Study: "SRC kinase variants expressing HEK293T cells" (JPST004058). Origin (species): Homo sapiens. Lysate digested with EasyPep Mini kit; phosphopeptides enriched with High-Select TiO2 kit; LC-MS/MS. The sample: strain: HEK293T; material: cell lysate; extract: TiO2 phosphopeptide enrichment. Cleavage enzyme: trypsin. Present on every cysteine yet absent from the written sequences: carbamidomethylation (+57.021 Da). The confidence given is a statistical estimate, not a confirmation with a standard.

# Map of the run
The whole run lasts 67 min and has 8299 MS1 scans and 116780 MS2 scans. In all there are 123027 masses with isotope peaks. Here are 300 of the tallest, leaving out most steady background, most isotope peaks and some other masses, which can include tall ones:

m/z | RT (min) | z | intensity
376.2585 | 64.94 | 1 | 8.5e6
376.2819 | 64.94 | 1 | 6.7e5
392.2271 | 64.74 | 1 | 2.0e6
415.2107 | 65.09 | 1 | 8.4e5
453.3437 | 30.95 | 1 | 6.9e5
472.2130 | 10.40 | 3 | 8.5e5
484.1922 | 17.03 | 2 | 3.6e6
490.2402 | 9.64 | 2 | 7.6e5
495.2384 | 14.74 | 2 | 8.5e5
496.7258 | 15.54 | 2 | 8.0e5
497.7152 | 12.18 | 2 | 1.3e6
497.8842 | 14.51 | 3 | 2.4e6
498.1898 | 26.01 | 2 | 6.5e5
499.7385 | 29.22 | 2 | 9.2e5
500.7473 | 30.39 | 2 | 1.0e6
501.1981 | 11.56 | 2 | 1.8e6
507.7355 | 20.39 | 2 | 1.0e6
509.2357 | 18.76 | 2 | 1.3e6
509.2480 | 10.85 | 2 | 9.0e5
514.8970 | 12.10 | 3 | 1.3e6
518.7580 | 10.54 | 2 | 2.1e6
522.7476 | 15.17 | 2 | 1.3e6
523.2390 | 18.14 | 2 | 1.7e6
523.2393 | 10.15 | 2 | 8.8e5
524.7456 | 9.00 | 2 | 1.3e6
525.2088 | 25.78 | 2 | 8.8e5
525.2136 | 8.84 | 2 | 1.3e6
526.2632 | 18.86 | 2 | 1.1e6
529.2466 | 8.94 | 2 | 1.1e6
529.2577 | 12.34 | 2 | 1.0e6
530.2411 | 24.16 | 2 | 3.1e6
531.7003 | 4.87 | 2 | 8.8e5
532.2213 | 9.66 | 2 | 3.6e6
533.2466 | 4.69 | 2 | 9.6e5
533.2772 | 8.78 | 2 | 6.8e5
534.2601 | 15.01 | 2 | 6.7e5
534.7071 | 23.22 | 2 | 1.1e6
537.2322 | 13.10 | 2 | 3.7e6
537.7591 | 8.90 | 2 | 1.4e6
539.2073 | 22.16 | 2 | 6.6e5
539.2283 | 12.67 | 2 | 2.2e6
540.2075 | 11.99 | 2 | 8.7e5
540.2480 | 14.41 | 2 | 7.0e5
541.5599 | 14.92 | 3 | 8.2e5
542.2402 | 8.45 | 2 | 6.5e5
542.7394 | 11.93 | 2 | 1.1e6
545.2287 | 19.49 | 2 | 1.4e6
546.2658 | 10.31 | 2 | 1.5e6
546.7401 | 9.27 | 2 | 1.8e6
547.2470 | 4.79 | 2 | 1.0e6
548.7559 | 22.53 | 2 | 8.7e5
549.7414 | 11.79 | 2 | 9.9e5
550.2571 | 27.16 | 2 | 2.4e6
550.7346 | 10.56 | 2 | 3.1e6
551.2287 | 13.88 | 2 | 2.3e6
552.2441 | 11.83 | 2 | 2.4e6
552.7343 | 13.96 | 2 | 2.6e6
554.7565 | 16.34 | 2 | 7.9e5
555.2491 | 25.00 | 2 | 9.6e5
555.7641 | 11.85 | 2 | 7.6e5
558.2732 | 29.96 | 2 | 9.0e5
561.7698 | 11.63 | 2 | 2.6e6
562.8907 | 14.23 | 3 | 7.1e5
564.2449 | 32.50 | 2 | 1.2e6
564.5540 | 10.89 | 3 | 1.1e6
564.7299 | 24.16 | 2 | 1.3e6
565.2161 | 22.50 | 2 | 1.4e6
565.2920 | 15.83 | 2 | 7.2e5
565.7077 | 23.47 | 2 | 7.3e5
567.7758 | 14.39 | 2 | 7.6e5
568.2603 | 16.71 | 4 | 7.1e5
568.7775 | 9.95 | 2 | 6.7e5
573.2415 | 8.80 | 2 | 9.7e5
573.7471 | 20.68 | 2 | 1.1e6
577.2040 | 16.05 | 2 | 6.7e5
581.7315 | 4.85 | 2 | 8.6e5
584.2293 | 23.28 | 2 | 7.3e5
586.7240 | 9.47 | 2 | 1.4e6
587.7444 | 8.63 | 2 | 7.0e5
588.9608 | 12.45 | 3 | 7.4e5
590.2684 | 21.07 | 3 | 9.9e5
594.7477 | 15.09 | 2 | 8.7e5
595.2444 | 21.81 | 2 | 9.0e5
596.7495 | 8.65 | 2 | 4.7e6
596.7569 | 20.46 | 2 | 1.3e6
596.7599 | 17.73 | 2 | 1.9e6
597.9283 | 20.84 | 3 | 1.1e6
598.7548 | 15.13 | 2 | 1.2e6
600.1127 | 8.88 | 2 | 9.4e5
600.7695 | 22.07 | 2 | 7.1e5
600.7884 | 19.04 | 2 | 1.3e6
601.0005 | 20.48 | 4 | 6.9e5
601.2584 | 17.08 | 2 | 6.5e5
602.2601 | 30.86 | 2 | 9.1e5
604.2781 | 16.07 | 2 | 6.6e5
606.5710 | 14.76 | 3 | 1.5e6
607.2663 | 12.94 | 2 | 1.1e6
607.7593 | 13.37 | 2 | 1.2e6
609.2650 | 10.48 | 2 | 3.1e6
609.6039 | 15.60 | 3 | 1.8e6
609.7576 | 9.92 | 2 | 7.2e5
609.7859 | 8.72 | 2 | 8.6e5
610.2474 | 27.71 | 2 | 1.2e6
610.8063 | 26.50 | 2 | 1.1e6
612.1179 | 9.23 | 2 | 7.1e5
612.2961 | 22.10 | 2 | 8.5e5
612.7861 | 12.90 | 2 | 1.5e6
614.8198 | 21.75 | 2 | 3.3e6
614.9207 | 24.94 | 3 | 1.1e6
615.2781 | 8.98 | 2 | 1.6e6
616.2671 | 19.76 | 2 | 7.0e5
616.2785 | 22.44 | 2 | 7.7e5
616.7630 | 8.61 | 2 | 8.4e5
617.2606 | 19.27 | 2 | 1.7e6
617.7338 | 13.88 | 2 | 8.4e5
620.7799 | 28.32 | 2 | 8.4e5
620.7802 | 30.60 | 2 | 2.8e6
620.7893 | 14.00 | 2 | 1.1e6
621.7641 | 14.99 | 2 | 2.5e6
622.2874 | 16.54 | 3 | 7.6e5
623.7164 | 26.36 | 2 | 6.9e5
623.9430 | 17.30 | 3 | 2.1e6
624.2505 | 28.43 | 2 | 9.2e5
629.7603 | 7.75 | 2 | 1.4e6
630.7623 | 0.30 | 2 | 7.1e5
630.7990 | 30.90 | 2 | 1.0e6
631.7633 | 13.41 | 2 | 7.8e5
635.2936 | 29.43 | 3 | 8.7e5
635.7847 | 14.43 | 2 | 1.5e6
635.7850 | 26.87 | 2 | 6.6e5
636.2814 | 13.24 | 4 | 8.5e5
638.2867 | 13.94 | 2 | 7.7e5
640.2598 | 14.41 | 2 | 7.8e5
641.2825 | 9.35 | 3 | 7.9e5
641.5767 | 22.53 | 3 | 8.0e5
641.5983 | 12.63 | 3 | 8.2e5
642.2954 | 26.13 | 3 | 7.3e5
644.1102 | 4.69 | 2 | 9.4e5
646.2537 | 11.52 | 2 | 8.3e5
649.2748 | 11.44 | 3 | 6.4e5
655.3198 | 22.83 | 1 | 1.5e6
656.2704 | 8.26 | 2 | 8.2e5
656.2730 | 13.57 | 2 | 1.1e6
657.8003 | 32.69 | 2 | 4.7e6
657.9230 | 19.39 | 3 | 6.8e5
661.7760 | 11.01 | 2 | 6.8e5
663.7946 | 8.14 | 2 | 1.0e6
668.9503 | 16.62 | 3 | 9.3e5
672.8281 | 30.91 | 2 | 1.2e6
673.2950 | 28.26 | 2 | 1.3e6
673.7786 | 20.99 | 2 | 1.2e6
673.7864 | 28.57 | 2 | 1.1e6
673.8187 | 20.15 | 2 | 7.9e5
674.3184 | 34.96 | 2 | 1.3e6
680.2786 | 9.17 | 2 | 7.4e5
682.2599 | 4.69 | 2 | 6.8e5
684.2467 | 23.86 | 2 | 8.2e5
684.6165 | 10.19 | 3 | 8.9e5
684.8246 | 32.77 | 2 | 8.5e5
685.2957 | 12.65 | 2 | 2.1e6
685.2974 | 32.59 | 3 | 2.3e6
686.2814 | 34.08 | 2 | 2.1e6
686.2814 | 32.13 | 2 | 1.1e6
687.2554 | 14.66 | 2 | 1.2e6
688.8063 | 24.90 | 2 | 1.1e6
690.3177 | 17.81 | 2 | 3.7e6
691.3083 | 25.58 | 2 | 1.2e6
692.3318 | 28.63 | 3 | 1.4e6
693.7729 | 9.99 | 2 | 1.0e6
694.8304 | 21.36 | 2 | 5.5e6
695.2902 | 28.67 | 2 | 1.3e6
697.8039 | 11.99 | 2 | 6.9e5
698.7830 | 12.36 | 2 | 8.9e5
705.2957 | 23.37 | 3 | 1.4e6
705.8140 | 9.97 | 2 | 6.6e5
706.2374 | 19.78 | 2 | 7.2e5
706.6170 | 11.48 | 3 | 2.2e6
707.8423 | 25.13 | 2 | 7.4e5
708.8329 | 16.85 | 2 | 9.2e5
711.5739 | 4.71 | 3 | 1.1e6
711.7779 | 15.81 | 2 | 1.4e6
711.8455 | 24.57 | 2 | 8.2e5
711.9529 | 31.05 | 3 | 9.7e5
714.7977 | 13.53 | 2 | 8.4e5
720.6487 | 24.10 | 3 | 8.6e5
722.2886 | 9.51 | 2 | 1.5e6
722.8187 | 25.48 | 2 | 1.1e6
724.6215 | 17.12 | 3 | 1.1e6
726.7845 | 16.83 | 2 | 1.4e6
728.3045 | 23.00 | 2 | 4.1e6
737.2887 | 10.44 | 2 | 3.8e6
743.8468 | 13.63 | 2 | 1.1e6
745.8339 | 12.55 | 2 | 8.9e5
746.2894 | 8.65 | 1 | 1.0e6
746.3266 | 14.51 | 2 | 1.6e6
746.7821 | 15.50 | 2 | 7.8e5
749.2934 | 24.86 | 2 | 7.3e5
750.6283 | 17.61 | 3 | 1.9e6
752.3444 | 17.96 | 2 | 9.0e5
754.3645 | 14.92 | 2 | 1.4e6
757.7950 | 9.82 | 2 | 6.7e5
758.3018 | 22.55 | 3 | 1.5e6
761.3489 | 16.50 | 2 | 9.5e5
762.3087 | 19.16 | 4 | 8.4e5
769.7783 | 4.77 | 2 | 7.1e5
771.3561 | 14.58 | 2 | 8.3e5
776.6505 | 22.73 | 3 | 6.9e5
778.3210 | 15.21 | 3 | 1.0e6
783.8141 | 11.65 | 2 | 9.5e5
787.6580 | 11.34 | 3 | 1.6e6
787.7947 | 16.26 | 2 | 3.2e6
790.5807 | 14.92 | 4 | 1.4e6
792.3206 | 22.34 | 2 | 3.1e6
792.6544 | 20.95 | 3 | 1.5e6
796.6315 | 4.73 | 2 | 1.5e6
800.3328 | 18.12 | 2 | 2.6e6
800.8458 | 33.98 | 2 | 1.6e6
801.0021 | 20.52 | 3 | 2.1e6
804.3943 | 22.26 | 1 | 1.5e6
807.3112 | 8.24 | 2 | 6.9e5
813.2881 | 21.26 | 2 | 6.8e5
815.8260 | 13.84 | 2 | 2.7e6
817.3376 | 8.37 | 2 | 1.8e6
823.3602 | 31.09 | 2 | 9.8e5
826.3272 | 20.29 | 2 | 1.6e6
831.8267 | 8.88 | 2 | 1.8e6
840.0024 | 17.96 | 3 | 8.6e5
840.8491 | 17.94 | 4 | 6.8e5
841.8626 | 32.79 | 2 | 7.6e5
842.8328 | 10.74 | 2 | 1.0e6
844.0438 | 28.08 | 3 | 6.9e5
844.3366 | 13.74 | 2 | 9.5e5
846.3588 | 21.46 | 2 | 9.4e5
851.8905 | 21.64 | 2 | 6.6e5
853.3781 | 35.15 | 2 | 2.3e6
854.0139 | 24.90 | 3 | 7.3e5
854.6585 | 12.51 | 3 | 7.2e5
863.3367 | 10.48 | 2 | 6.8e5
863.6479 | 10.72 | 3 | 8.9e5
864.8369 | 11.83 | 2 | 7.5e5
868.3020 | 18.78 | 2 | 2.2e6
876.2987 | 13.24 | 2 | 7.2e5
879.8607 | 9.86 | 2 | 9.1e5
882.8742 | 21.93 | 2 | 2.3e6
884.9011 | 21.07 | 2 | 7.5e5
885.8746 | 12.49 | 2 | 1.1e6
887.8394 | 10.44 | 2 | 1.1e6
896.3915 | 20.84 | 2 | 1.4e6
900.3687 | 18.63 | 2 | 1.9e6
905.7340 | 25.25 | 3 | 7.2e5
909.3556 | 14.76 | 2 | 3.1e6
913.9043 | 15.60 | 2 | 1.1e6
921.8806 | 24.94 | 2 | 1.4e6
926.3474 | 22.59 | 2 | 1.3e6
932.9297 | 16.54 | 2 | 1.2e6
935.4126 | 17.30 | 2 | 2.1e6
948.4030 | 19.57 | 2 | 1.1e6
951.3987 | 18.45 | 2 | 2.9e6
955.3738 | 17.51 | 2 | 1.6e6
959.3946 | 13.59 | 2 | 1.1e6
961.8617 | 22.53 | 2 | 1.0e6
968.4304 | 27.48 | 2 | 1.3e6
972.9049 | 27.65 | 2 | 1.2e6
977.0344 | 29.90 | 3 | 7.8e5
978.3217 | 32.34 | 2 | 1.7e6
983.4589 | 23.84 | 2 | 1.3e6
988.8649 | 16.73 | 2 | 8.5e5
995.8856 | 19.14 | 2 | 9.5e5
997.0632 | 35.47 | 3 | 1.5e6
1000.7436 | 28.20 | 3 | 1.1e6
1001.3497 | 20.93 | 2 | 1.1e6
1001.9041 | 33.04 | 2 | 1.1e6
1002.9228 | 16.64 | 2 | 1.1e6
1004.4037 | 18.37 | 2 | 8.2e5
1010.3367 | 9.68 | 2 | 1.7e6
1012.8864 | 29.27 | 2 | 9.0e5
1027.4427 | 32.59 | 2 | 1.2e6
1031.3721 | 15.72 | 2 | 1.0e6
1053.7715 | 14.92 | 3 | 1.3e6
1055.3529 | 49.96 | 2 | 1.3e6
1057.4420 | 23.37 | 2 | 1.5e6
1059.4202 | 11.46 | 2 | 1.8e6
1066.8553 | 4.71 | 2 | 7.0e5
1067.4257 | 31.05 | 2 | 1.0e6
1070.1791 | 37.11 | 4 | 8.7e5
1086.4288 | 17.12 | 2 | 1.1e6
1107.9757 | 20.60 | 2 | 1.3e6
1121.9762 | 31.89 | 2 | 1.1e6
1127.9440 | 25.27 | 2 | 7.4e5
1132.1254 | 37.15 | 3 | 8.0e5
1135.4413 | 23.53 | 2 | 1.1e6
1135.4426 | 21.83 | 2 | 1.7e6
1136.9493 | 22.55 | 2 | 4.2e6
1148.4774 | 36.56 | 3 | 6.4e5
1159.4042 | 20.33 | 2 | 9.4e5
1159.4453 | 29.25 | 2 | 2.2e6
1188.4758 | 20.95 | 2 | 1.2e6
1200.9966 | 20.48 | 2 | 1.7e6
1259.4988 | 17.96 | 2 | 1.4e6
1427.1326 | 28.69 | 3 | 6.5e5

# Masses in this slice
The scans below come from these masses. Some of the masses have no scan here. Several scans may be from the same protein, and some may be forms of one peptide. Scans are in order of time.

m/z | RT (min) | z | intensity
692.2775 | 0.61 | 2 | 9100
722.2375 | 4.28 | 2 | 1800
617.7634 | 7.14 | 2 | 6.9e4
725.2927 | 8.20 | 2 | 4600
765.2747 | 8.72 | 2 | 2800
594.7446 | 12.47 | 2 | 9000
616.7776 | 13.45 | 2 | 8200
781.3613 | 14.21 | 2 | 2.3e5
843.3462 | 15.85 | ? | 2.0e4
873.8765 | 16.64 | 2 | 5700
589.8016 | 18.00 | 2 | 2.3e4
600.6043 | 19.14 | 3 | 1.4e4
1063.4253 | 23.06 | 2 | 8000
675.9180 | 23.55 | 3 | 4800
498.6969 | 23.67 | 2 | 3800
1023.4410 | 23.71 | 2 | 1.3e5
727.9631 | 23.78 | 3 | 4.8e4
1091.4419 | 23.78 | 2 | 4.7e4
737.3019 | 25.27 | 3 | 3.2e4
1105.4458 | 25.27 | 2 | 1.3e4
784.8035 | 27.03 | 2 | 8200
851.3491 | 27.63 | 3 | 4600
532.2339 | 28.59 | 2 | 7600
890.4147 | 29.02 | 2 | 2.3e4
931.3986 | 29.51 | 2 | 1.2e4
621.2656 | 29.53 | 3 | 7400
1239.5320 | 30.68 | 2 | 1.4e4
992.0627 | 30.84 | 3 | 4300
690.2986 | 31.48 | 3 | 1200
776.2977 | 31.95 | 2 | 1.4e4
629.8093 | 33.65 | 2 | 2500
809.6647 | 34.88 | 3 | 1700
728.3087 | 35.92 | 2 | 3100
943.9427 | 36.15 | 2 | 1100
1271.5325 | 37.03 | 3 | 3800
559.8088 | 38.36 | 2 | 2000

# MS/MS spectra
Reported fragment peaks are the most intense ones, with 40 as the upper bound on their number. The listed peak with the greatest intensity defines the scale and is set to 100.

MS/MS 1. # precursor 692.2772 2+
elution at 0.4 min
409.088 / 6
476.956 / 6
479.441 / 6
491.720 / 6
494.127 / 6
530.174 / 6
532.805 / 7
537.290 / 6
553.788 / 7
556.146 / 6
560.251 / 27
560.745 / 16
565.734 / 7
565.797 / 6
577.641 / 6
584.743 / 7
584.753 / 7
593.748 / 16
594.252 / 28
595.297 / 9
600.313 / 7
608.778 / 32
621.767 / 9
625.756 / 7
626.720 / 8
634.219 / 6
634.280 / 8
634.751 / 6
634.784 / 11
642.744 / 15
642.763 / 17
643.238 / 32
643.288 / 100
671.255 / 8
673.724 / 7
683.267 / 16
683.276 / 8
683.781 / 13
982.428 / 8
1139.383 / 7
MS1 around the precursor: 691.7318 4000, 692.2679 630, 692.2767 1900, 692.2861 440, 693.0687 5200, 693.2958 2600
Ions assigned:
- 491.720: y(8)++
- 560.251: y(9)++
- 600.313: y(5)+
- 608.778: y(10)++
- 643.288: parent-H3PO4++
- 683.267: parent-H2O++
- 982.428: y(8)+
Best hit: S(ph)PHSKS(ph)PAEQR
Est. probability: 0.75
Also possible: S(ph)PHS(ph)KSPAEQR (prob. 0.15)

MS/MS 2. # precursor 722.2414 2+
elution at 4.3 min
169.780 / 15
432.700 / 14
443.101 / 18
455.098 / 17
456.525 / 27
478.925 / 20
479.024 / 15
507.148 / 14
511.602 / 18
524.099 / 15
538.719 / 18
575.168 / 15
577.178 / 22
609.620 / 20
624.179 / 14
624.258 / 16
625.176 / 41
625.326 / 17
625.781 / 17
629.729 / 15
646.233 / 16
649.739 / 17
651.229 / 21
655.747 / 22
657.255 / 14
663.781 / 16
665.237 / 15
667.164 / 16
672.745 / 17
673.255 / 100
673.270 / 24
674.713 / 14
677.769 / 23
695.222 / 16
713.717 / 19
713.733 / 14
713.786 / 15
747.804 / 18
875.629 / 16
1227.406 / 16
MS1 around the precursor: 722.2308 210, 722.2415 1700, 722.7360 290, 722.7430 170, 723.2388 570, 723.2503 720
Ions assigned:
- 629.729: y(10)-H3PO4++
- 657.255: b(6)+
- 673.255: parent-H3PO4++
- 713.733: parent-NH3++
- 1227.406: y(9)+
Best hit: SEESSHY(ph)S(ph)TEK
Est. probability: 0.20
Also possible: SEESSHY(ph)ST(ph)EK (prob. 0.10); SEESS(ph)HY(ph)STEK (prob. 0.10); S(ph)EES(ph)SHYSTEK (prob. 0.05); none of these (prob. 0.55)

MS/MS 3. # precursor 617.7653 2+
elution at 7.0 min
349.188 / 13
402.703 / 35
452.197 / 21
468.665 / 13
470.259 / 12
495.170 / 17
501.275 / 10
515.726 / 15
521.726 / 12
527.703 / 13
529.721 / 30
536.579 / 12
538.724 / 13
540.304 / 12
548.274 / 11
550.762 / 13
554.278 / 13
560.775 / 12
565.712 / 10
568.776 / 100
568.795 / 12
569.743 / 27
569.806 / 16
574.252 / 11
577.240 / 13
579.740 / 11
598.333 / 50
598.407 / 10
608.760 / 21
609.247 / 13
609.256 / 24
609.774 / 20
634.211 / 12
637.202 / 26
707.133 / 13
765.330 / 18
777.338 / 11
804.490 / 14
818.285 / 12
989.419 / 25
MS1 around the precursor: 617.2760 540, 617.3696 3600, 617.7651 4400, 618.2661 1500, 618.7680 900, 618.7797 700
Ions assigned:
- 402.703: y(7)-H3PO4++
- 452.197: b(5)-H2O+
- 501.275: y(4)+
- 529.721: y(9)-H2O++
- 538.724: y(9)++
- 568.776: parent-H3PO4++
- 574.252: y(10)++
- 598.333: y(5)+
- 608.760: parent-H2O++
- 609.247: parent-NH3++
- 609.256: parent-H2O++ isotope
- 637.202: b(6)+
- 765.330: y(6)+
- 989.419: y(8)+
Best hit: SASSHS(ph)PTPQR
Est. probability: 0.98

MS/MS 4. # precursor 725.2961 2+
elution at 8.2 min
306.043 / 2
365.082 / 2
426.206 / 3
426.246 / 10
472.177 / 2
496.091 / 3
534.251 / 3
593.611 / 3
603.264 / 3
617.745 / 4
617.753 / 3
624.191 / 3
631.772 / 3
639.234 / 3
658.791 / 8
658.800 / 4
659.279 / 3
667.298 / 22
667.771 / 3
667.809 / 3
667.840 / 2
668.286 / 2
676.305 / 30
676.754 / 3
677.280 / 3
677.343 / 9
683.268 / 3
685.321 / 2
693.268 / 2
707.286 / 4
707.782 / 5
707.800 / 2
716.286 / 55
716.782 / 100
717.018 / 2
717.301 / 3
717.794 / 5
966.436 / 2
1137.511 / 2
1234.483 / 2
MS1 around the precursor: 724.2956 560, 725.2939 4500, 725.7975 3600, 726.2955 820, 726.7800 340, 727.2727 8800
Ions assigned:
- 365.082: b(3)-H2O+
- 426.206: y(9)++
- 426.246: y(4)+
- 534.251: y(11)++
- 617.745: y(12)++
- 676.305: parent-H3PO4++
- 677.343: y(7)+
- 716.286: parent-H2O++
- 716.782: parent-NH3++
- 966.436: y(10)+
- 1234.483: y(12)+
Best hit: QSS(ph)TDSSGGHPGPR
Est. probability: 0.80
Also possible: QSST(ph)DSSGGHPGPR (prob. 0.10)

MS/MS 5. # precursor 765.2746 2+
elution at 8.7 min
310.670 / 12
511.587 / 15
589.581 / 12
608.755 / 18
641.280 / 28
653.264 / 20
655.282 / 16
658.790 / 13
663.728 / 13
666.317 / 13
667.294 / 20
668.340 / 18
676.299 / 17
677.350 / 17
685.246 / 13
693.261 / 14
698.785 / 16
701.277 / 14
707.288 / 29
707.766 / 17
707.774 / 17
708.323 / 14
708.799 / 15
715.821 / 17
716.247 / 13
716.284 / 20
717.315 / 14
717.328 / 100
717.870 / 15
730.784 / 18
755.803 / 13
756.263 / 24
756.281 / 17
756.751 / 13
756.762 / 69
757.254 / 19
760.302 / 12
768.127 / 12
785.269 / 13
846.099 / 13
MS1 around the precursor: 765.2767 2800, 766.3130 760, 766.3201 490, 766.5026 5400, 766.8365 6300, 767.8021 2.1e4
Ions assigned:
- 677.350: y(7)+
- 716.284: parent-H3PO4++
- 756.263: parent-H2O++
- 756.762: parent-NH3++
Best hit: QS(ph)S(ph)TDSSGGHPGPR
Est. probability: 0.10
Also possible: QSS(ph)T(ph)DSSGGHPGPR (prob. 0.10); QSST(ph)DSS(ph)GGHPGPR (prob. 0.10); QSS(ph)TDSS(ph)GGHPGPR (prob. 0.05); none of these (prob. 0.65)

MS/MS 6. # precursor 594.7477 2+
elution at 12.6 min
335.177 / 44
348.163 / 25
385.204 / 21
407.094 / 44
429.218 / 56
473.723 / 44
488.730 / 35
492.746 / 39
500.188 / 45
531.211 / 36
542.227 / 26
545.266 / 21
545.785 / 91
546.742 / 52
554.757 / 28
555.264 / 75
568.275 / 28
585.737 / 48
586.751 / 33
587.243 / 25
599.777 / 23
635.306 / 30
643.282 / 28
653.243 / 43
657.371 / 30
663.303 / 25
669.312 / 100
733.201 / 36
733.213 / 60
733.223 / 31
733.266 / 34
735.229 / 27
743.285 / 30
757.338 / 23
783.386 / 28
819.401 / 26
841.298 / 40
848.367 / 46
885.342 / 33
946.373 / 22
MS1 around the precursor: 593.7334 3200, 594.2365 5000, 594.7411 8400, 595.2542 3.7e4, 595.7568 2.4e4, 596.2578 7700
Ions assigned:
- 407.094: b(2)+
- 555.264: y(4)+
- 585.737: parent-H2O++
- 669.312: y(5)+
- 885.342: b(6)+
Best hit: YY(ph)INHNER
Est. probability: 0.50
Also possible: Y(ph)YINHNER (prob. 0.45)

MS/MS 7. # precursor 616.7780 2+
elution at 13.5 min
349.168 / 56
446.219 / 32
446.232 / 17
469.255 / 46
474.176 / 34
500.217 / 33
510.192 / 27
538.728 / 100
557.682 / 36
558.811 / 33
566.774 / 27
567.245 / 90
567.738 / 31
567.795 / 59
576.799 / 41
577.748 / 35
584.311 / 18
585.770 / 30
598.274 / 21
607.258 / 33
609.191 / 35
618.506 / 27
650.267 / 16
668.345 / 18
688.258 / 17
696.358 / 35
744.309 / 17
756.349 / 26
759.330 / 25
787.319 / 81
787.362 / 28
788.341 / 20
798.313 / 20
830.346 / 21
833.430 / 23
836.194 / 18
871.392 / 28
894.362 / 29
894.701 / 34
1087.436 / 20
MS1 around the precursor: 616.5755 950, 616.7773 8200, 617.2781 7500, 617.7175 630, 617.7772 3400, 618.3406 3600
Ions assigned:
- 349.168: y(3)+
- 446.219: y(4)+
- 538.728: y(8)++
- 567.245: y(9)++
- 567.795: parent-H3PO4++
- 650.267: b(5)+
- 696.358: y(6)+
- 759.330: a(6)+
- 787.319: b(6)+
- 833.430: y(7)+
Best hit: VGY(ph)HLHPSDK
Est. probability: 0.99

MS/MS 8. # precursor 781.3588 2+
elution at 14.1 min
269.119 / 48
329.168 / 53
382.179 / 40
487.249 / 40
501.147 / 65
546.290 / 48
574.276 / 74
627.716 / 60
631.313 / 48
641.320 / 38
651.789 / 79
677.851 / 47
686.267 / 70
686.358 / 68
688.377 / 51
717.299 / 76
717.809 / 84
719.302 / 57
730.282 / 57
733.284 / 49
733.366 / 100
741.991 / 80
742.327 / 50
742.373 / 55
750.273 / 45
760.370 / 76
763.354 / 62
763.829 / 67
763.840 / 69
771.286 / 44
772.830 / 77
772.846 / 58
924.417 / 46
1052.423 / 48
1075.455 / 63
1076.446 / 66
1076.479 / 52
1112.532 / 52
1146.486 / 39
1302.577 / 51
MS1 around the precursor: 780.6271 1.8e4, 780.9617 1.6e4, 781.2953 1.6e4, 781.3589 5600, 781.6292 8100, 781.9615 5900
Ions assigned:
- 487.249: b(5)+
- 546.290: a(6)+
- 574.276: b(6)+
- 631.313: b(7)+
- 688.377: y(6)+
- 717.299: y(13)++
- 772.846: parent-NH3++
- 1075.455: y(9)+
- 1146.486: y(10)+
Best hit: KDTAASGY(ph)GTQNIR
Est. probability: 0.90

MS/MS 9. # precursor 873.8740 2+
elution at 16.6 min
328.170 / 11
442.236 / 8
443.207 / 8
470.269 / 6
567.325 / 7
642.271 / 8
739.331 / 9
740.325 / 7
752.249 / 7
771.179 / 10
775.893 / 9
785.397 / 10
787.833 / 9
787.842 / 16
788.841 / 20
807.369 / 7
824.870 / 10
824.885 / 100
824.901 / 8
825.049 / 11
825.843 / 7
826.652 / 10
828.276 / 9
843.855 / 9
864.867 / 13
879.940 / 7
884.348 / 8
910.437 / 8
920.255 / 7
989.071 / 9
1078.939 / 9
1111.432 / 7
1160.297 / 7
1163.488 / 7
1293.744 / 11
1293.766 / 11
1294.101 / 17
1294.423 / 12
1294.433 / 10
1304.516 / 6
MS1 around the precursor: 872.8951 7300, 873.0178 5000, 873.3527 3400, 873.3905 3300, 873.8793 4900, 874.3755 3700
Ions assigned:
- 328.170: b(3)+
- 443.207: b(4)+
- 642.271: y(5)+
- 739.331: y(6)+
- 824.885: parent-H3PO4++
- 864.867: parent-H2O++
- 910.437: b(9)-H3PO4+
- 1304.516: y(11)+
Best hit: RGNDPLTSS(ph)PGRS(ph)SR
Est. probability: 0.30
Also possible: RGNDPLTSS(ph)PGRSS(ph)R (prob. 0.25); RGNDPLTS(ph)SPGRS(ph)SR (prob. 0.10); RGNDPLTS(ph)SPGRSS(ph)R (prob. 0.10); none of these (prob. 0.25)

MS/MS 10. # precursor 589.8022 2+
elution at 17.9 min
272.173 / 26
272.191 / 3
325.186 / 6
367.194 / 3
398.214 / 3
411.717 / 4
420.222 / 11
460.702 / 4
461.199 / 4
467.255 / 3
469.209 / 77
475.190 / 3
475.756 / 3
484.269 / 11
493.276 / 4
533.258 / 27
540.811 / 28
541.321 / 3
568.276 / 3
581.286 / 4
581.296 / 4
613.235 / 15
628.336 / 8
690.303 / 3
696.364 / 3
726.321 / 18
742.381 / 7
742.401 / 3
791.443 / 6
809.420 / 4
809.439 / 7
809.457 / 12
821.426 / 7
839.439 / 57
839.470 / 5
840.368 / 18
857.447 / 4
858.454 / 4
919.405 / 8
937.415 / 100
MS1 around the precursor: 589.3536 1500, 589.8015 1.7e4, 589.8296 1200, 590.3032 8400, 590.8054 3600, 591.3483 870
Ions assigned:
- 272.173: y(2)+
- 325.186: int PNL
- 420.222: y(8)-H3PO4++
- 460.702: y(8)-NH3++
- 469.209: y(8)++
- 484.269: y(9)-H3PO4++
- 533.258: y(9)++
- 540.811: parent-H3PO4++
- 581.286: parent-NH3++
- 613.235: y(5)+
- 628.336: y(6)-H3PO4+
- 726.321: y(6)+
- 742.381: y(7)-H3PO4+
- 809.457: b(8)-H3PO4+
- 839.439: y(8)-H3PO4+
- 840.368: y(7)+
- 919.405: y(8)-H2O+
- 937.415: y(8)+
Best hit: IKPNLSSS(ph)PR
Est. probability: 0.90
Also possible: IKPNLSS(ph)SPR (prob. 0.05)

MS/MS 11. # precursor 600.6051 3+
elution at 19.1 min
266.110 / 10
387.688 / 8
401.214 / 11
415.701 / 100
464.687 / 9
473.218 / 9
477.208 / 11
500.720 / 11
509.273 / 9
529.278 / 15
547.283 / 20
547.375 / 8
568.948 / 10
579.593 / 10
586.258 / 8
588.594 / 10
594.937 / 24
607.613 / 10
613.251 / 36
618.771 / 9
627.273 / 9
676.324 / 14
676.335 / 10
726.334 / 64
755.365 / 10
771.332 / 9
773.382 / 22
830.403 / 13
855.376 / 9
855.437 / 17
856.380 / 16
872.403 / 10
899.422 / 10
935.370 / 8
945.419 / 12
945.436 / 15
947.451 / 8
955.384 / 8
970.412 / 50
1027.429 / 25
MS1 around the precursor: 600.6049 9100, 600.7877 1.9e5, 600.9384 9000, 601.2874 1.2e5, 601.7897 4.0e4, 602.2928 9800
Ions assigned:
- 401.214: y(3)-NH3+
- 415.701: y(7)++
- 473.218: y(8)++
- 529.278: y(4)-H2O+
- 547.283: y(4)+
- 594.937: parent-NH3+++
- 613.251: b(4)+
- 627.273: b(10)++
- 676.324: y(5)+
- 726.334: b(5)+
- 755.365: y(6)-H2O+
- 773.382: y(6)+
- 830.403: y(7)+
- 855.376: b(6)+
- 945.419: y(8)+
- 970.412: b(7)+
- 1027.429: b(8)+
Best hit: NRY(ph)VLEDGPEEDRK
Est. probability: 0.99

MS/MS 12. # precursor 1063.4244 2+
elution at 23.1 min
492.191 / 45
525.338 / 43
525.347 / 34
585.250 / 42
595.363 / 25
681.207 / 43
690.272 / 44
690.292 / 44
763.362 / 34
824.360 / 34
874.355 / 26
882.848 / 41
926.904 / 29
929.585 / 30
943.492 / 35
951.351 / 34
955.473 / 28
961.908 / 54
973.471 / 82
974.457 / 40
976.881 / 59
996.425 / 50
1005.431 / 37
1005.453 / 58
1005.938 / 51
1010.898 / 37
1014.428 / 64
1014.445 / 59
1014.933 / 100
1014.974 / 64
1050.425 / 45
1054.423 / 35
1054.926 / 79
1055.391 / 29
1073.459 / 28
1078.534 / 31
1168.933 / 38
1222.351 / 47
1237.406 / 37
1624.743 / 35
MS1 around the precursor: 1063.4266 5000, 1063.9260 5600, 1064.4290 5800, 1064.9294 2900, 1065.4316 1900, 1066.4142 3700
Ions assigned:
- 492.191: y(5)+
- 525.338: b(5)+
- 585.250: int PTEGEA
- 690.292: y(7)+
- 961.908: b(18)-H3PO4++
- 973.471: b(9)-H3PO4+
- 1010.898: b(18)++
- 1014.428: parent-H3PO4++
- 1014.933: parent-H3PO4++ isotope
- 1054.423: parent-H2O++
- 1054.926: parent-H2O++ isotope
- 1055.391: y(10)+
Best hit: KPVTVS(ph)PTT(ph)PTS(ph)PTEGEAS
Est. probability: 0.60
Also possible: KPVTVS(ph)PT(ph)TPTS(ph)PTEGEAS (prob. 0.15); KPVTVSPT(ph)T(ph)PTS(ph)PTEGEAS (prob. 0.10); none of these (prob. 0.15)

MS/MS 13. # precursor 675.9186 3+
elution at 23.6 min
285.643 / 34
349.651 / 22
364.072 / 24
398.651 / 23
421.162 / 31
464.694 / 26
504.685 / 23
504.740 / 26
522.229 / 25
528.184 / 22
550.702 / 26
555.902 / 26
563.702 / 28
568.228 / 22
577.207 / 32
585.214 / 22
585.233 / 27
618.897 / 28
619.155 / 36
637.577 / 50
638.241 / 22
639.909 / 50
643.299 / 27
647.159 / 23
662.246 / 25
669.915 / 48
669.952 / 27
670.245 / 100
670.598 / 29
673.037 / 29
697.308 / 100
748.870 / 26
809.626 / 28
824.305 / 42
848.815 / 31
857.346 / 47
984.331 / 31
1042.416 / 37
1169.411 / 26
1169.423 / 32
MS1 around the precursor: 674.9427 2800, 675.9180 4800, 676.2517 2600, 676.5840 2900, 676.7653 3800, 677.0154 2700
Ions assigned:
- 464.694: y(7)++
- 585.214: b(10)++
- 637.577: y(15)+++
- 669.915: parent-H2O+++
- 670.245: parent-NH3+++
- 697.308: y(5)+
- 824.305: b(7)+
- 857.346: y(6)+
- 984.331: b(8)+
- 1042.416: y(8)+
- 1169.411: b(10)+
Best hit: DGTGHY(ph)LCNACGLY(ph)HK
Est. probability: 0.90

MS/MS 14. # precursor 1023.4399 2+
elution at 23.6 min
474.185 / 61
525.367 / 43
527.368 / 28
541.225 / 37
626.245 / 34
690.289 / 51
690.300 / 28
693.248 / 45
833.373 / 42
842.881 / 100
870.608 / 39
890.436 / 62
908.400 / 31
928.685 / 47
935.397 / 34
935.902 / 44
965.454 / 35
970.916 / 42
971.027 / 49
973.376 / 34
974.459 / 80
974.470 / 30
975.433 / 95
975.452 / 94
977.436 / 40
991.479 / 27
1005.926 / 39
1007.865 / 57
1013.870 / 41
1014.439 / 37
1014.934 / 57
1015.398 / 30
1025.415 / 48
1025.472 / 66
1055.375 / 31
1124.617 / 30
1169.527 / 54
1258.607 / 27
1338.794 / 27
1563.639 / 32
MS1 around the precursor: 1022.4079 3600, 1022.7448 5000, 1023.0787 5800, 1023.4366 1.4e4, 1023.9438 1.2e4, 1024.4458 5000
Ions assigned:
- 474.185: y(5)-H2O+
- 690.289: y(7)+
- 693.248: int PTS(ph)PTE
- 890.436: b(8)+
- 935.397: b(17)++
- 935.902: b(17)++ isotope
- 970.916: b(18)++
- 974.459: parent-H3PO4++
- 991.479: b(9)+
- 1014.439: parent-H2O++
- 1014.934: parent-NH3++
- 1055.375: y(10)+
- 1258.607: b(12)-H3PO4+
Best hit: KPVTVS(ph)PTTPTS(ph)PTEGEAS
Est. probability: 0.45
Also possible: KPVTVS(ph)PTT(ph)PTSPTEGEAS (prob. 0.15); KPVTVS(ph)PTTPT(ph)SPTEGEAS (prob. 0.05); KPVTVSPTT(ph)PTS(ph)PTEGEAS (prob. 0.05); none of these (prob. 0.30)

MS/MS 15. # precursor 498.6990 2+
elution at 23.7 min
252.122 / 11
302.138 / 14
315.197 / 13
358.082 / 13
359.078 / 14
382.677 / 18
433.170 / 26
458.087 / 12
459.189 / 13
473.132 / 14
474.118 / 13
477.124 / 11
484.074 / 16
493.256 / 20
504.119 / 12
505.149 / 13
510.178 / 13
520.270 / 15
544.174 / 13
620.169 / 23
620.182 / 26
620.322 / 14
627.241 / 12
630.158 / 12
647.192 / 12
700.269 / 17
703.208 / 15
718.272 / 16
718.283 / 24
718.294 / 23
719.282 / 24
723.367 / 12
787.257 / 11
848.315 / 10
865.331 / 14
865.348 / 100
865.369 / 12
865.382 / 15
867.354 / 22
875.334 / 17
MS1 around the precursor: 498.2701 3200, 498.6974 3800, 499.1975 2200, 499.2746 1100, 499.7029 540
Ions assigned: nothing assigned
Best hit: unassigned

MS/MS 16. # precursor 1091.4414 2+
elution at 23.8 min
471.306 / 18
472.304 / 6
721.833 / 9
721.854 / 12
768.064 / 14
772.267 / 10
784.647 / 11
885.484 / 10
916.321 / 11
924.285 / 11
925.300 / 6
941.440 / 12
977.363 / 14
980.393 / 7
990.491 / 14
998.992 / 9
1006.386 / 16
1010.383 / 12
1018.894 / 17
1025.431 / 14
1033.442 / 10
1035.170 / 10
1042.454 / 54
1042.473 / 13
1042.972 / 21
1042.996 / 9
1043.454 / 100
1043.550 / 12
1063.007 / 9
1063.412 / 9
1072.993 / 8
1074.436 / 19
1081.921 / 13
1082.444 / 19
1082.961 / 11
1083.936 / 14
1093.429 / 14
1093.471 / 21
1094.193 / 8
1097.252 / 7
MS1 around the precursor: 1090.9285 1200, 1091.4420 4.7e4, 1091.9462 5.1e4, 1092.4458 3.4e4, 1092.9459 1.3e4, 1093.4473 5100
Ions assigned:
- 471.306: y(4)+
- 721.833: y(12)-H3PO4++
- 885.484: y(7)+
- 924.285: b(7)+
- 1006.386: y(15)++
- 1042.454: parent-H3PO4++
- 1082.444: parent-H2O++
Best hit: GLLY(ph)DS(ph)DEEDEERPARK
Est. probability: 0.90

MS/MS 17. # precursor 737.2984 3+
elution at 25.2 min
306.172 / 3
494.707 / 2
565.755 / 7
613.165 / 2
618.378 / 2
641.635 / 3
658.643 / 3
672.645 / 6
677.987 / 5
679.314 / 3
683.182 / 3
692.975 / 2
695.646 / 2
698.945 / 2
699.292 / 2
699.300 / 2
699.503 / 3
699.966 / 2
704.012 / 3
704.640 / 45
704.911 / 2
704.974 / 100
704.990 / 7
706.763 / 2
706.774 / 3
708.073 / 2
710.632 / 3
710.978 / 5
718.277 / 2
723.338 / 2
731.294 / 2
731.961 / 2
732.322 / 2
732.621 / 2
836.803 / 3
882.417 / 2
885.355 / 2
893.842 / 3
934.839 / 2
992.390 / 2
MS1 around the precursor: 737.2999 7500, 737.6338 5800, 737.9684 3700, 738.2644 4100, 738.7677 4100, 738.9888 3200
Ions assigned:
- 306.172: y(5)-NH3++
- 565.755: y(9)++
- 704.640: parent-H3PO4+++
- 704.974: parent-H3PO4+++ isotope
- 706.774: y(11)++
- 731.294: parent-H2O+++
- 836.803: y(13)-H3PO4++
- 885.355: b(14)-H3PO4++
Best hit: RGLLY(ph)DS(ph)DEEDEERPAR
Est. probability: 0.90

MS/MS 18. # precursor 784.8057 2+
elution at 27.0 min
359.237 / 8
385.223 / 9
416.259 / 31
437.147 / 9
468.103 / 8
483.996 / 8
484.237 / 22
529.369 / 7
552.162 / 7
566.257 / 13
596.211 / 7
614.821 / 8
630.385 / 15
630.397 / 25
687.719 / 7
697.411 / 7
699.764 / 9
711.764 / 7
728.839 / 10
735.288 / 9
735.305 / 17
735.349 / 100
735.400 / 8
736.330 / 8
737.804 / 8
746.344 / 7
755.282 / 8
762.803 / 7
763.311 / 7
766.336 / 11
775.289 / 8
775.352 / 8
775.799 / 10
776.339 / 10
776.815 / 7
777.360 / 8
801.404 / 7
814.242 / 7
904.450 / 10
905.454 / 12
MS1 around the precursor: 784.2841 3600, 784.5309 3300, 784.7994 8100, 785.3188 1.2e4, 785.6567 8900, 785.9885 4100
Ions assigned: nothing assigned
Best hit: no confident match

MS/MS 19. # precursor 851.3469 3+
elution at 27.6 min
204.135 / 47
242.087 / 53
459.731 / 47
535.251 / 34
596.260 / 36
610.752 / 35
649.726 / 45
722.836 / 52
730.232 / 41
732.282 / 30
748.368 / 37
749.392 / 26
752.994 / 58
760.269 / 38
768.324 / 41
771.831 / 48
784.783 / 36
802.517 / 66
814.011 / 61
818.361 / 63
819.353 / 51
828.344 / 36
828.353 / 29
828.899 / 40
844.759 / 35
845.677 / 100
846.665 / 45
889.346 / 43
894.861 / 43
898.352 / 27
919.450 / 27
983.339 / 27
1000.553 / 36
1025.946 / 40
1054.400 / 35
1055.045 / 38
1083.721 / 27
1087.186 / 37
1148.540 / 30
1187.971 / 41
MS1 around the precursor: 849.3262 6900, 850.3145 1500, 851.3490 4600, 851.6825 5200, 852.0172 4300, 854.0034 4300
Ions assigned:
- 204.135: y(2)+
- 459.731: y(10)++
- 819.353: y(16)-H2O++
- 828.344: y(16)++
- 845.677: parent-NH3+++
- 1148.540: y(12)+
Best hit: ESSTFTDENPS(ph)ETEESEAAGGIGK
Est. probability: 0.15
Also possible: ESSTFTDENPSETEES(ph)EAAGGIGK (prob. 0.15); ESS(ph)TFTDENPSETEESEAAGGIGK (prob. 0.10); ES(ph)STFTDENPSETEESEAAGGIGK (prob. 0.10); none of these (prob. 0.50)

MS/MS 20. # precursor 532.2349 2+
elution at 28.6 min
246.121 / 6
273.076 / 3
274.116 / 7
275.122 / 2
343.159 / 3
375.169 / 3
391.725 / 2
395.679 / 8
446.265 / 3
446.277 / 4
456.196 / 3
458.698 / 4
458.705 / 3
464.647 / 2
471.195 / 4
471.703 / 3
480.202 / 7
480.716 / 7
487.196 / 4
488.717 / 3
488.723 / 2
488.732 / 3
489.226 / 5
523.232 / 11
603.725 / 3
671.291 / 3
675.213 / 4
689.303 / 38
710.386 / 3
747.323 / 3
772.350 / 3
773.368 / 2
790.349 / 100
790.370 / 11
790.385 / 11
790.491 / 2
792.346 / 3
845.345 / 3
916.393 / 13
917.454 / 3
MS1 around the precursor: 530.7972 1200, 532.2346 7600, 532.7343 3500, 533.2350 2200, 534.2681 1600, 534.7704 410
Ions assigned:
- 246.121: a(2)+
- 274.116: b(2)+
- 375.169: b(3)+
- 395.679: y(6)++
- 446.277: y(4)+
- 480.202: y(7)-NH3++
- 488.717: y(7)++
- 523.232: parent-H2O++
- 671.291: y(5)-H2O+
- 675.213: b(5)+
- 689.303: y(5)+
- 772.350: y(6)-H2O+
- 790.349: y(6)+
Best hit: SWTY(ph)GITR
Est. probability: 0.99

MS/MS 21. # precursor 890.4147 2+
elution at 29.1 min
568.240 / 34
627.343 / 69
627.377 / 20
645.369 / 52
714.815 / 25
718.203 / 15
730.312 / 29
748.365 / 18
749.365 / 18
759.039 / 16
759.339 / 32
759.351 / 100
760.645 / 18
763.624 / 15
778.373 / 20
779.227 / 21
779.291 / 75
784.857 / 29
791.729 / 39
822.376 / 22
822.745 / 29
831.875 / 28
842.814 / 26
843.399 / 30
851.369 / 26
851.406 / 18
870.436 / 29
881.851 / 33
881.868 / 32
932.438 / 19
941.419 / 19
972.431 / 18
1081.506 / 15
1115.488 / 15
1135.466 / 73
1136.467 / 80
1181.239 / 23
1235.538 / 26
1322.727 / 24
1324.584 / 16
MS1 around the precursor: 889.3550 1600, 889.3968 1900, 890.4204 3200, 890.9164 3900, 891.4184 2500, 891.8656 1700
Ions assigned:
- 568.240: y(10)++
- 627.343: b(6)-H2O+
- 645.369: b(6)+
- 759.351: y(14)++
- 778.373: y(8)-NH3+
- 831.875: y(15)-H2O++
- 1135.466: y(10)+
- 1136.467: y(10)+ isotope
Best hit: VYPVSVPY(ph)SSAQSTSK
Est. probability: 0.40
Also possible: VYPVSVPYSSAQS(ph)TSK (prob. 0.05); none of these (prob. 0.55)

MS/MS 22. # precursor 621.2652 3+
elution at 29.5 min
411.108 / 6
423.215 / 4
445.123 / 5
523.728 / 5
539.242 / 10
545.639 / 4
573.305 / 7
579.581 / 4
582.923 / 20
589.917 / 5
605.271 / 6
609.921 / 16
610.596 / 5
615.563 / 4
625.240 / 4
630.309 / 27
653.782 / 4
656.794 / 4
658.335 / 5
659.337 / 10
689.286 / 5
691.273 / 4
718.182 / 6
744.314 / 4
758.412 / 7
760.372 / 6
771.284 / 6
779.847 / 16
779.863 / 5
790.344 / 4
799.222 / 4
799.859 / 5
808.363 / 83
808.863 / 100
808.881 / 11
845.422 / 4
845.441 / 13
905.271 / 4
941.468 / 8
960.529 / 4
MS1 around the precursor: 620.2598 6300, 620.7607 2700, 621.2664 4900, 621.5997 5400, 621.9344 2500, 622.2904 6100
Ions assigned:
- 423.215: y(7)++
- 539.242: y(13)+++
- 582.923: y(14)+++
- 630.309: y(5)+
- 658.335: y(11)++
- 718.182: b(6)+
- 758.412: y(6)+
- 779.847: y(12)++
- 799.859: y(13)-NH3++
- 808.363: y(13)++
- 808.863: y(13)++ isotope
- 845.441: y(7)+
Best hit: DMGY(ph)GNWISKPQEEK
Est. probability: 0.99

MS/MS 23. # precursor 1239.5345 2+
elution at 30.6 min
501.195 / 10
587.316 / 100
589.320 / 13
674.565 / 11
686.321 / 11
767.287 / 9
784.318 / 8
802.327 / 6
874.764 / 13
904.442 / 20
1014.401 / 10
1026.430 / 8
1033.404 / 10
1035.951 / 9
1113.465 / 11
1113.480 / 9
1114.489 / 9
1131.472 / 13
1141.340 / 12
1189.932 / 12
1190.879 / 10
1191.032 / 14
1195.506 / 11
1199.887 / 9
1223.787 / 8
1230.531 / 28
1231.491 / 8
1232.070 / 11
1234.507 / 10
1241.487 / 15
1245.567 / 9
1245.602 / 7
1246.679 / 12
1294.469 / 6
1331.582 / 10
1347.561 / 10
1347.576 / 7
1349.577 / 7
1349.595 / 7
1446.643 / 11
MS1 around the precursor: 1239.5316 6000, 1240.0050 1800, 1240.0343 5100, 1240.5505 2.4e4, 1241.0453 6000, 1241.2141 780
Ions assigned:
- 587.316: y(5)+
- 784.318: b(7)-H2O+
- 802.327: b(7)+
- 904.442: y(8)+
- 1014.401: b(9)-H2O+
- 1113.465: b(10)-H2O+
- 1131.472: b(10)+
- 1230.531: parent-H2O++
- 1234.507: y(10)+
- 1331.582: b(12)+
- 1347.576: y(11)+
- 1446.643: y(12)+
Best hit: NSVDEQEETVISY(ph)ESTPEVSR
Est. probability: 0.60
Also possible: NSVDEQEETVIS(ph)YESTPEVSR (prob. 0.15); NSVDEQEETVISYEST(ph)PEVSR (prob. 0.10); none of these (prob. 0.15)

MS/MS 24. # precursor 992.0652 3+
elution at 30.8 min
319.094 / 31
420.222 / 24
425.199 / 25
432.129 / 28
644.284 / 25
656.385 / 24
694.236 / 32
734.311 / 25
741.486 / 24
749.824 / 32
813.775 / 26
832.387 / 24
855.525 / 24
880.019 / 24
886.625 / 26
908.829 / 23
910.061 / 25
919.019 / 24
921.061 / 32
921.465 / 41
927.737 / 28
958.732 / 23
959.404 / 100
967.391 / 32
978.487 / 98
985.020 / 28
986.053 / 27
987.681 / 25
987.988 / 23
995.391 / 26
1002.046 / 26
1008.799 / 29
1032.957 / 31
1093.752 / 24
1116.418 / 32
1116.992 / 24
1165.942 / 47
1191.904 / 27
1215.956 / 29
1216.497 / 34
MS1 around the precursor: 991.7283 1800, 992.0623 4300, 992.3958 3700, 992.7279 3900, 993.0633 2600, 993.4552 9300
Ions assigned:
- 420.222: y(4)+
- 832.387: y(16)++
- 921.465: y(9)+
- 958.732: parent-H3PO4+++
- 978.487: y(10)+
Best hit: CTHSENY(ph)YSSDPMDQVGDSTVVGTSR picked at isotope +2
Est. probability: 0.20
Also possible: CTHSENYY(ph)SSDPMDQVGDSTVVGTSR picked at isotope +2 (prob. 0.15); CTHS(ph)ENYYSSDPMDQVGDSTVVGTSR picked at isotope +2 (prob. 0.10); CTHSENYYSS(ph)DPMDQVGDSTVVGTSR picked at isotope +2 (prob. 0.05); none of these (prob. 0.50)

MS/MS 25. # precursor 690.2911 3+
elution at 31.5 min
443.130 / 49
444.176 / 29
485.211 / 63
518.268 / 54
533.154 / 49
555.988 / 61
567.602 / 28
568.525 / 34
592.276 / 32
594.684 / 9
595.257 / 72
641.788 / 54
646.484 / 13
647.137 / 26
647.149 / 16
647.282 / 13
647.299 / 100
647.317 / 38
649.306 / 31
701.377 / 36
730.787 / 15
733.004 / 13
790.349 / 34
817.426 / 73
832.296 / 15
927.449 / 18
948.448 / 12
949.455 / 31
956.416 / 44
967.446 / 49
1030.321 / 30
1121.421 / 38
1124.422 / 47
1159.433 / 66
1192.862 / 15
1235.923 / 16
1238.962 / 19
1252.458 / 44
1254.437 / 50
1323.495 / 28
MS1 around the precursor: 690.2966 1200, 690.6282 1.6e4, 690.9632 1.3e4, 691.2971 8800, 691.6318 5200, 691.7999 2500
Ions assigned:
- 444.176: int DAEQ
- 518.268: y(5)+
- 647.317: y(6)+
- 730.787: y(13)-NH3++
- 817.426: y(8)+
- 948.448: y(9)+
- 1121.421: b(9)+
- 1252.458: b(10)+
- 1323.495: b(11)+
Best hit: YLDAEQSY(ph)AMAVEAGQSR
Est. probability: 0.75
Also possible: Y(ph)LDAEQSYAMAVEAGQSR (prob. 0.10); none of these (prob. 0.15)

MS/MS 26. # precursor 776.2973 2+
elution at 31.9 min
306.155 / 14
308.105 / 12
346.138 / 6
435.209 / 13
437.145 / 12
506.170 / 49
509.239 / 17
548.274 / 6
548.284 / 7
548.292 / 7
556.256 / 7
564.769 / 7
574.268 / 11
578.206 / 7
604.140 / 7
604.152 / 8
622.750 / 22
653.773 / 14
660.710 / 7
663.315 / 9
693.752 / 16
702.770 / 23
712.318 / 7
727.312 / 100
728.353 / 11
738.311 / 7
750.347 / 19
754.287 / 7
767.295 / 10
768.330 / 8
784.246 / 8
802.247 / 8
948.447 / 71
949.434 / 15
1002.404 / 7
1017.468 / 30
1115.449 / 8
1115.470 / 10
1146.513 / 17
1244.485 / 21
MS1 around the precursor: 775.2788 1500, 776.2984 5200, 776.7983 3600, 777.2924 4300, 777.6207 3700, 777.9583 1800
Ions assigned:
- 306.155: y(2)+
- 308.105: b(2)+
- 435.209: y(3)+
- 437.145: b(3)+
- 506.170: b(4)-H3PO4+
- 509.239: y(9)-H3PO4++
- 548.284: y(4)+
- 604.152: b(4)+
- 622.750: y(10)++
- 653.773: y(11)-H3PO4++
- 663.315: y(5)+
- 693.752: y(11)-H2O++
- 702.770: y(11)++
- 727.312: parent-H3PO4++
- 750.347: y(6)+
- 767.295: parent-H2O++
- 784.246: b(6)-H2O+
- 802.247: b(6)+
- 948.447: y(8)+
- 1017.468: y(9)-H3PO4+
- 1115.449: y(9)+
- 1146.513: y(10)-H3PO4+
- 1244.485: y(10)+
Best hit: FCES(ph)PTSDLEMR
Est. probability: 0.99

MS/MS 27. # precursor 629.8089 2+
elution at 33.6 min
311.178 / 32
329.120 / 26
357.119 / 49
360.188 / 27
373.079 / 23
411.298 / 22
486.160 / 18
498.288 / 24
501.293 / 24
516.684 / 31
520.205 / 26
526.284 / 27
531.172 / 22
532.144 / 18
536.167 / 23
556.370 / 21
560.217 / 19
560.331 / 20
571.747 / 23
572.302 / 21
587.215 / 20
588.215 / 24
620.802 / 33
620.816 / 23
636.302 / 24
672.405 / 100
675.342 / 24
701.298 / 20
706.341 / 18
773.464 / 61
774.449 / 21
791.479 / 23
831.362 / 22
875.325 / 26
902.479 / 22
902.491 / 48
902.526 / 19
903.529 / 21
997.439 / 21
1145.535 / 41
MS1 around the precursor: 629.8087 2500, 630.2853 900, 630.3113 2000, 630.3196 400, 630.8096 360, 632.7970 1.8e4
Ions assigned:
- 329.120: a(2)+
- 357.119: b(2)+
- 486.160: b(3)+
- 587.215: b(4)+
- 620.802: parent-H2O++
- 672.405: y(6)+
- 773.464: y(7)+
- 902.491: y(8)+
- 1145.535: y(9)+
Best hit: IY(ph)ETLALAER
Est. probability: 0.90

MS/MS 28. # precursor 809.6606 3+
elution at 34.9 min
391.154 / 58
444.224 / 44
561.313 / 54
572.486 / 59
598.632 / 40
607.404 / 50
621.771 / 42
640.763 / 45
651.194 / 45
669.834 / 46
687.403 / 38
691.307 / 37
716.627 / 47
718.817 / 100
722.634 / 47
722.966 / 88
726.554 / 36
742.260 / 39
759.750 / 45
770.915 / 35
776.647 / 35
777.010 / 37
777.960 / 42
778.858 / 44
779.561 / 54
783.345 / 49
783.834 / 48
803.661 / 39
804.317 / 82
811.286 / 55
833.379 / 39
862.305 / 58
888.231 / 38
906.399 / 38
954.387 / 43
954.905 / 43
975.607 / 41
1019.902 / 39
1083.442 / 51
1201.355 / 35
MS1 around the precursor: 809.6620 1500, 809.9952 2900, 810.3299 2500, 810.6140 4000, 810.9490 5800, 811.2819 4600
Ions assigned:
- 391.154: b(3)+
- 669.834: y(12)-H3PO4++
- 718.817: y(12)++
- 777.010: parent-H3PO4+++
- 783.345: y(13)++
- 803.661: parent-H2O+++
- 862.305: b(6)+
- 954.387: y(15)++
Best hit: DFQEY(ph)VEPGEDFPAS(ph)PQRR
Est. probability: 0.60
Also possible: none of these (prob. 0.40)

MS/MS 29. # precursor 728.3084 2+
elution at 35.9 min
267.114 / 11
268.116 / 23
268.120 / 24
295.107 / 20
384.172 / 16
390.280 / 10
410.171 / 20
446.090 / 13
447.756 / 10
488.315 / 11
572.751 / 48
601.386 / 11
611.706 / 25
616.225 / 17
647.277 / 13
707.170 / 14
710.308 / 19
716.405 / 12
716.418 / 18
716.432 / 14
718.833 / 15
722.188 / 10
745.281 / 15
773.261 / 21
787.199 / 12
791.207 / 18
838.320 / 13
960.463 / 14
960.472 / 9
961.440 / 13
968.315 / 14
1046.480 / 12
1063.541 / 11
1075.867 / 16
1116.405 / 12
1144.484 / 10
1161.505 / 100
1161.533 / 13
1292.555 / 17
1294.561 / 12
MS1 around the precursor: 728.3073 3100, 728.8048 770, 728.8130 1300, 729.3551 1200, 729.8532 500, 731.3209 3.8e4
Ions assigned:
- 267.114: a(2)+
- 295.107: b(2)+
- 488.315: y(4)+
- 572.751: y(9)-NH3++
- 601.386: y(5)+
- 716.418: y(6)+
- 722.188: b(5)-H2O+
- 968.315: b(7)+
- 1046.480: y(8)+
- 1144.484: y(9)-NH3+
- 1161.505: y(9)+
- 1292.555: y(10)+
Best hit: YMDSY(ph)DIVLEK
Est. probability: 0.98

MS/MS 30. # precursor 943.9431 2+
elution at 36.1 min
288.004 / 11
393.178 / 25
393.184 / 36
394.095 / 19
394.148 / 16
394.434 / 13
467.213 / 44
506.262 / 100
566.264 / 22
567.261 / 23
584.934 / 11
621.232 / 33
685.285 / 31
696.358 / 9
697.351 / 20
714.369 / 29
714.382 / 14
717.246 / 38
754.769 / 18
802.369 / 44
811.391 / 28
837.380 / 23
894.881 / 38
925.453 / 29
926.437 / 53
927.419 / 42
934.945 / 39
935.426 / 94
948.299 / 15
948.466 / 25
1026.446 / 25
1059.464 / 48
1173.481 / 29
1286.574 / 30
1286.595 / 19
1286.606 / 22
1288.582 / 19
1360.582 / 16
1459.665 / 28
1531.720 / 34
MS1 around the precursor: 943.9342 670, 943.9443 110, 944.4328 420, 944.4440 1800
Ions assigned:
- 393.178: y(3)+
- 506.262: y(4)+
- 696.358: b(8)-H2O+
- 697.351: b(8)-NH3+
- 714.382: b(8)+
- 811.391: b(9)-NH3+
- 925.453: b(10)-NH3+
- 927.419: y(7)-H2O+
- 934.945: parent-H2O++
- 935.426: parent-NH3++
- 1059.464: y(8)+
- 1173.481: y(9)+
- 1286.595: y(10)+
Best hit: QGTAGSVINNPY(ph)VIMDK
Est. probability: 0.90

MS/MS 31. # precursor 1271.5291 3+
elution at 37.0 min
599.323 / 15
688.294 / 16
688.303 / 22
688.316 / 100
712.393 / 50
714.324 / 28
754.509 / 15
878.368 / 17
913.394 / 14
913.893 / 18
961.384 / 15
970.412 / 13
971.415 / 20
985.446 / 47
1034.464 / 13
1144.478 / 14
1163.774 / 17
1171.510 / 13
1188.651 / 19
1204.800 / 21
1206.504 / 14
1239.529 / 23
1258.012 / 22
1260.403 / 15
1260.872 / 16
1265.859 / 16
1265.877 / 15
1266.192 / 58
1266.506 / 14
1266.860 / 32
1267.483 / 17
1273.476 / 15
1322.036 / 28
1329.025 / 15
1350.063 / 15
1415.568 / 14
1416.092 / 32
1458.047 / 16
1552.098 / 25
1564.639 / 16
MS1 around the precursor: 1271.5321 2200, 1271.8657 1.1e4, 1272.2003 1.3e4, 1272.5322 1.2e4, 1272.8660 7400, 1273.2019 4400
Ions assigned:
- 688.316: y(6)+
- 712.393: b(6)+
- 714.324: y(14)++
- 913.394: y(18)++
- 913.893: y(18)++ isotope
- 970.412: y(20)++
- 985.446: y(9)+
- 1171.510: y(11)+
- 1265.859: parent-NH3+++
- 1266.192: parent-NH3+++ isotope
Best hit: QLEDILSTY(ph)CVDNNQGGPGEDGAQGEPAEPEDAEK
Est. probability: 0.50
Also possible: none of these (prob. 0.50)

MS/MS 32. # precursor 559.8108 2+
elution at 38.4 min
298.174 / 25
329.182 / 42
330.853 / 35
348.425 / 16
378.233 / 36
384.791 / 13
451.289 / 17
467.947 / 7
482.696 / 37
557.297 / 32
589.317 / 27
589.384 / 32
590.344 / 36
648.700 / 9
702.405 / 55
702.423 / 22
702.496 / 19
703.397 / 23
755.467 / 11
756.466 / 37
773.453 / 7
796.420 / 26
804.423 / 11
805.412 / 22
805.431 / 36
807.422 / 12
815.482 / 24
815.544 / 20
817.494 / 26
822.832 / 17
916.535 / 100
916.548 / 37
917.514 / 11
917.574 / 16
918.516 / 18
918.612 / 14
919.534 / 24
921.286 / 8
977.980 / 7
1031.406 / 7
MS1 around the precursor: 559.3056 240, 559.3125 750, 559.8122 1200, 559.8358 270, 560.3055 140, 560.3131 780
Ions assigned:
- 329.182: y(3)-H2O+
- 589.317: y(5)+
- 702.405: y(6)+
- 815.482: y(7)+
- 916.535: y(8)+
Best hit: AMTILLEEAK
Est. probability: 0.90

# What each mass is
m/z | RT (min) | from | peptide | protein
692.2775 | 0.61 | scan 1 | S(ph)PHSKS(ph)PAEQR (site uncertain) | ARAF
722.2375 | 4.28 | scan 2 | SEESSHY(ph)S(ph)TEK (only a guess) | ADAR, if the peptide is right
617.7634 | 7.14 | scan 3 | SASSHS(ph)PTPQR | DNM2
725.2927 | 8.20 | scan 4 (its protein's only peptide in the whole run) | QSS(ph)TDSSGGHPGPR (site uncertain) | WWTR1 (rests on one peptide)
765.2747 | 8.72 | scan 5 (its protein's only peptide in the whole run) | QS(ph)S(ph)TDSSGGHPGPR (only a guess) | WWTR1, if the peptide is right (rests on one peptide)
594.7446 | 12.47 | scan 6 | YY(ph)INHNER (site uncertain) | PLEKHA5
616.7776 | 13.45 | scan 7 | VGY(ph)HLHPSDK | LCOR
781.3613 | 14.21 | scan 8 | KDTAASGY(ph)GTQNIR | NOSIP
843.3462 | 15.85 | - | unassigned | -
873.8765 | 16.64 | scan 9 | RGNDPLTSS(ph)PGRS(ph)SR (only a guess) | MCM2, if the peptide is right
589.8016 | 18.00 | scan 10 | IKPNLSSS(ph)PR (site uncertain) | LCOR
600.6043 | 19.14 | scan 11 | NRY(ph)VLEDGPEEDRK | TBCE
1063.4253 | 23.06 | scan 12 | KPVTVS(ph)PTT(ph)PTS(ph)PTEGEAS (site uncertain) | DYNC1LI1
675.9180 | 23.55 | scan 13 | DGTGHY(ph)LCNACGLY(ph)HK | GATA4 (or a close relative)
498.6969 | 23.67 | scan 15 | unassigned | -
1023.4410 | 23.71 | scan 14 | KPVTVS(ph)PTTPTS(ph)PTEGEAS (only a guess) | DYNC1LI1, if the peptide is right
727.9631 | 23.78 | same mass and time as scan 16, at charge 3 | GLLY(ph)DS(ph)DEEDEERPARK | MCM2
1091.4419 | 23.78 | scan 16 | GLLY(ph)DS(ph)DEEDEERPARK | MCM2
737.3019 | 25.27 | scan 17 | RGLLY(ph)DS(ph)DEEDEERPAR | MCM2
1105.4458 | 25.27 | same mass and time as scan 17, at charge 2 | RGLLY(ph)DS(ph)DEEDEERPAR | MCM2
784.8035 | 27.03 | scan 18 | unassigned | -
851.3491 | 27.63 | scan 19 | ESSTFTDENPS(ph)ETEESEAAGGIGK (only a guess) | LCOR, if the peptide is right
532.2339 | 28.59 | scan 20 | SWTY(ph)GITR | PLEKHA5
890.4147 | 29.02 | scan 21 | VYPVSVPY(ph)SSAQSTSK (only a guess) | TAB1, if the peptide is right
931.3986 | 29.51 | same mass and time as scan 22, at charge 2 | DMGY(ph)GNWISKPQEEK | ADAR
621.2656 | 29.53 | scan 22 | DMGY(ph)GNWISKPQEEK | ADAR
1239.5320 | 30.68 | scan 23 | NSVDEQEETVISY(ph)ESTPEVSR (site uncertain) | PLEKHA5
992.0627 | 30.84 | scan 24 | CTHSENY(ph)YSSDPMDQVGDSTVVGTSR picked at isotope +2 (only a guess) | DROSHA, if the peptide is right
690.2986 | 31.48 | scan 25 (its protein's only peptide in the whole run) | YLDAEQSY(ph)AMAVEAGQSR (site uncertain) | RMC1 (rests on one peptide)
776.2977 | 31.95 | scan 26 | FCES(ph)PTSDLEMR | ZNF608
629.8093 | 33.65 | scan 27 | IY(ph)ETLALAER | DBR1
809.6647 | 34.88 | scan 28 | DFQEY(ph)VEPGEDFPAS(ph)PQRR (uncertain) | DYNC1LI1, if the peptide is right
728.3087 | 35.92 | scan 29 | YMDSY(ph)DIVLEK | NT5C3B
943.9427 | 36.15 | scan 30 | QGTAGSVINNPY(ph)VIMDK | YEATS2
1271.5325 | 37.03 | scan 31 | QLEDILSTY(ph)CVDNNQGGPGEDGAQGEPAEPEDAEK (uncertain) | TXLNA, if the peptide is right
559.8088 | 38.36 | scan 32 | AMTILLEEAK | ADAR

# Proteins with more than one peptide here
- Scans 6, 20 and 23: 3 peptides of Pleckstrin homology domain-containing family A member 5 (PLEKHA5, Q9HAU0). These scans cover residues 15-22, 73-80 and 1059-1079 of its 1116 residues.
- Scans 7 and 10: 2 peptides of Isoform 3 of Ligand-dependent corepressor (LCOR, Q96JN0-3). These scans cover residues 404-413 and 598-607 of its 1557 residues. Scan 19 may belong here too.
- Scans 16 and 17: 2 peptides of DNA replication licensing factor MCM2 (MCM2, P49736). These scans cover residues 133-150 of its 904 residues. Scan 9 may belong here too.
- Scans 22 and 32: 2 peptides of Double-stranded RNA-specific adenosine deaminase (ADAR, P55265). These scans cover residues 565-574 and 1205-1219 of its 1226 residues. Scan 2 may belong here too.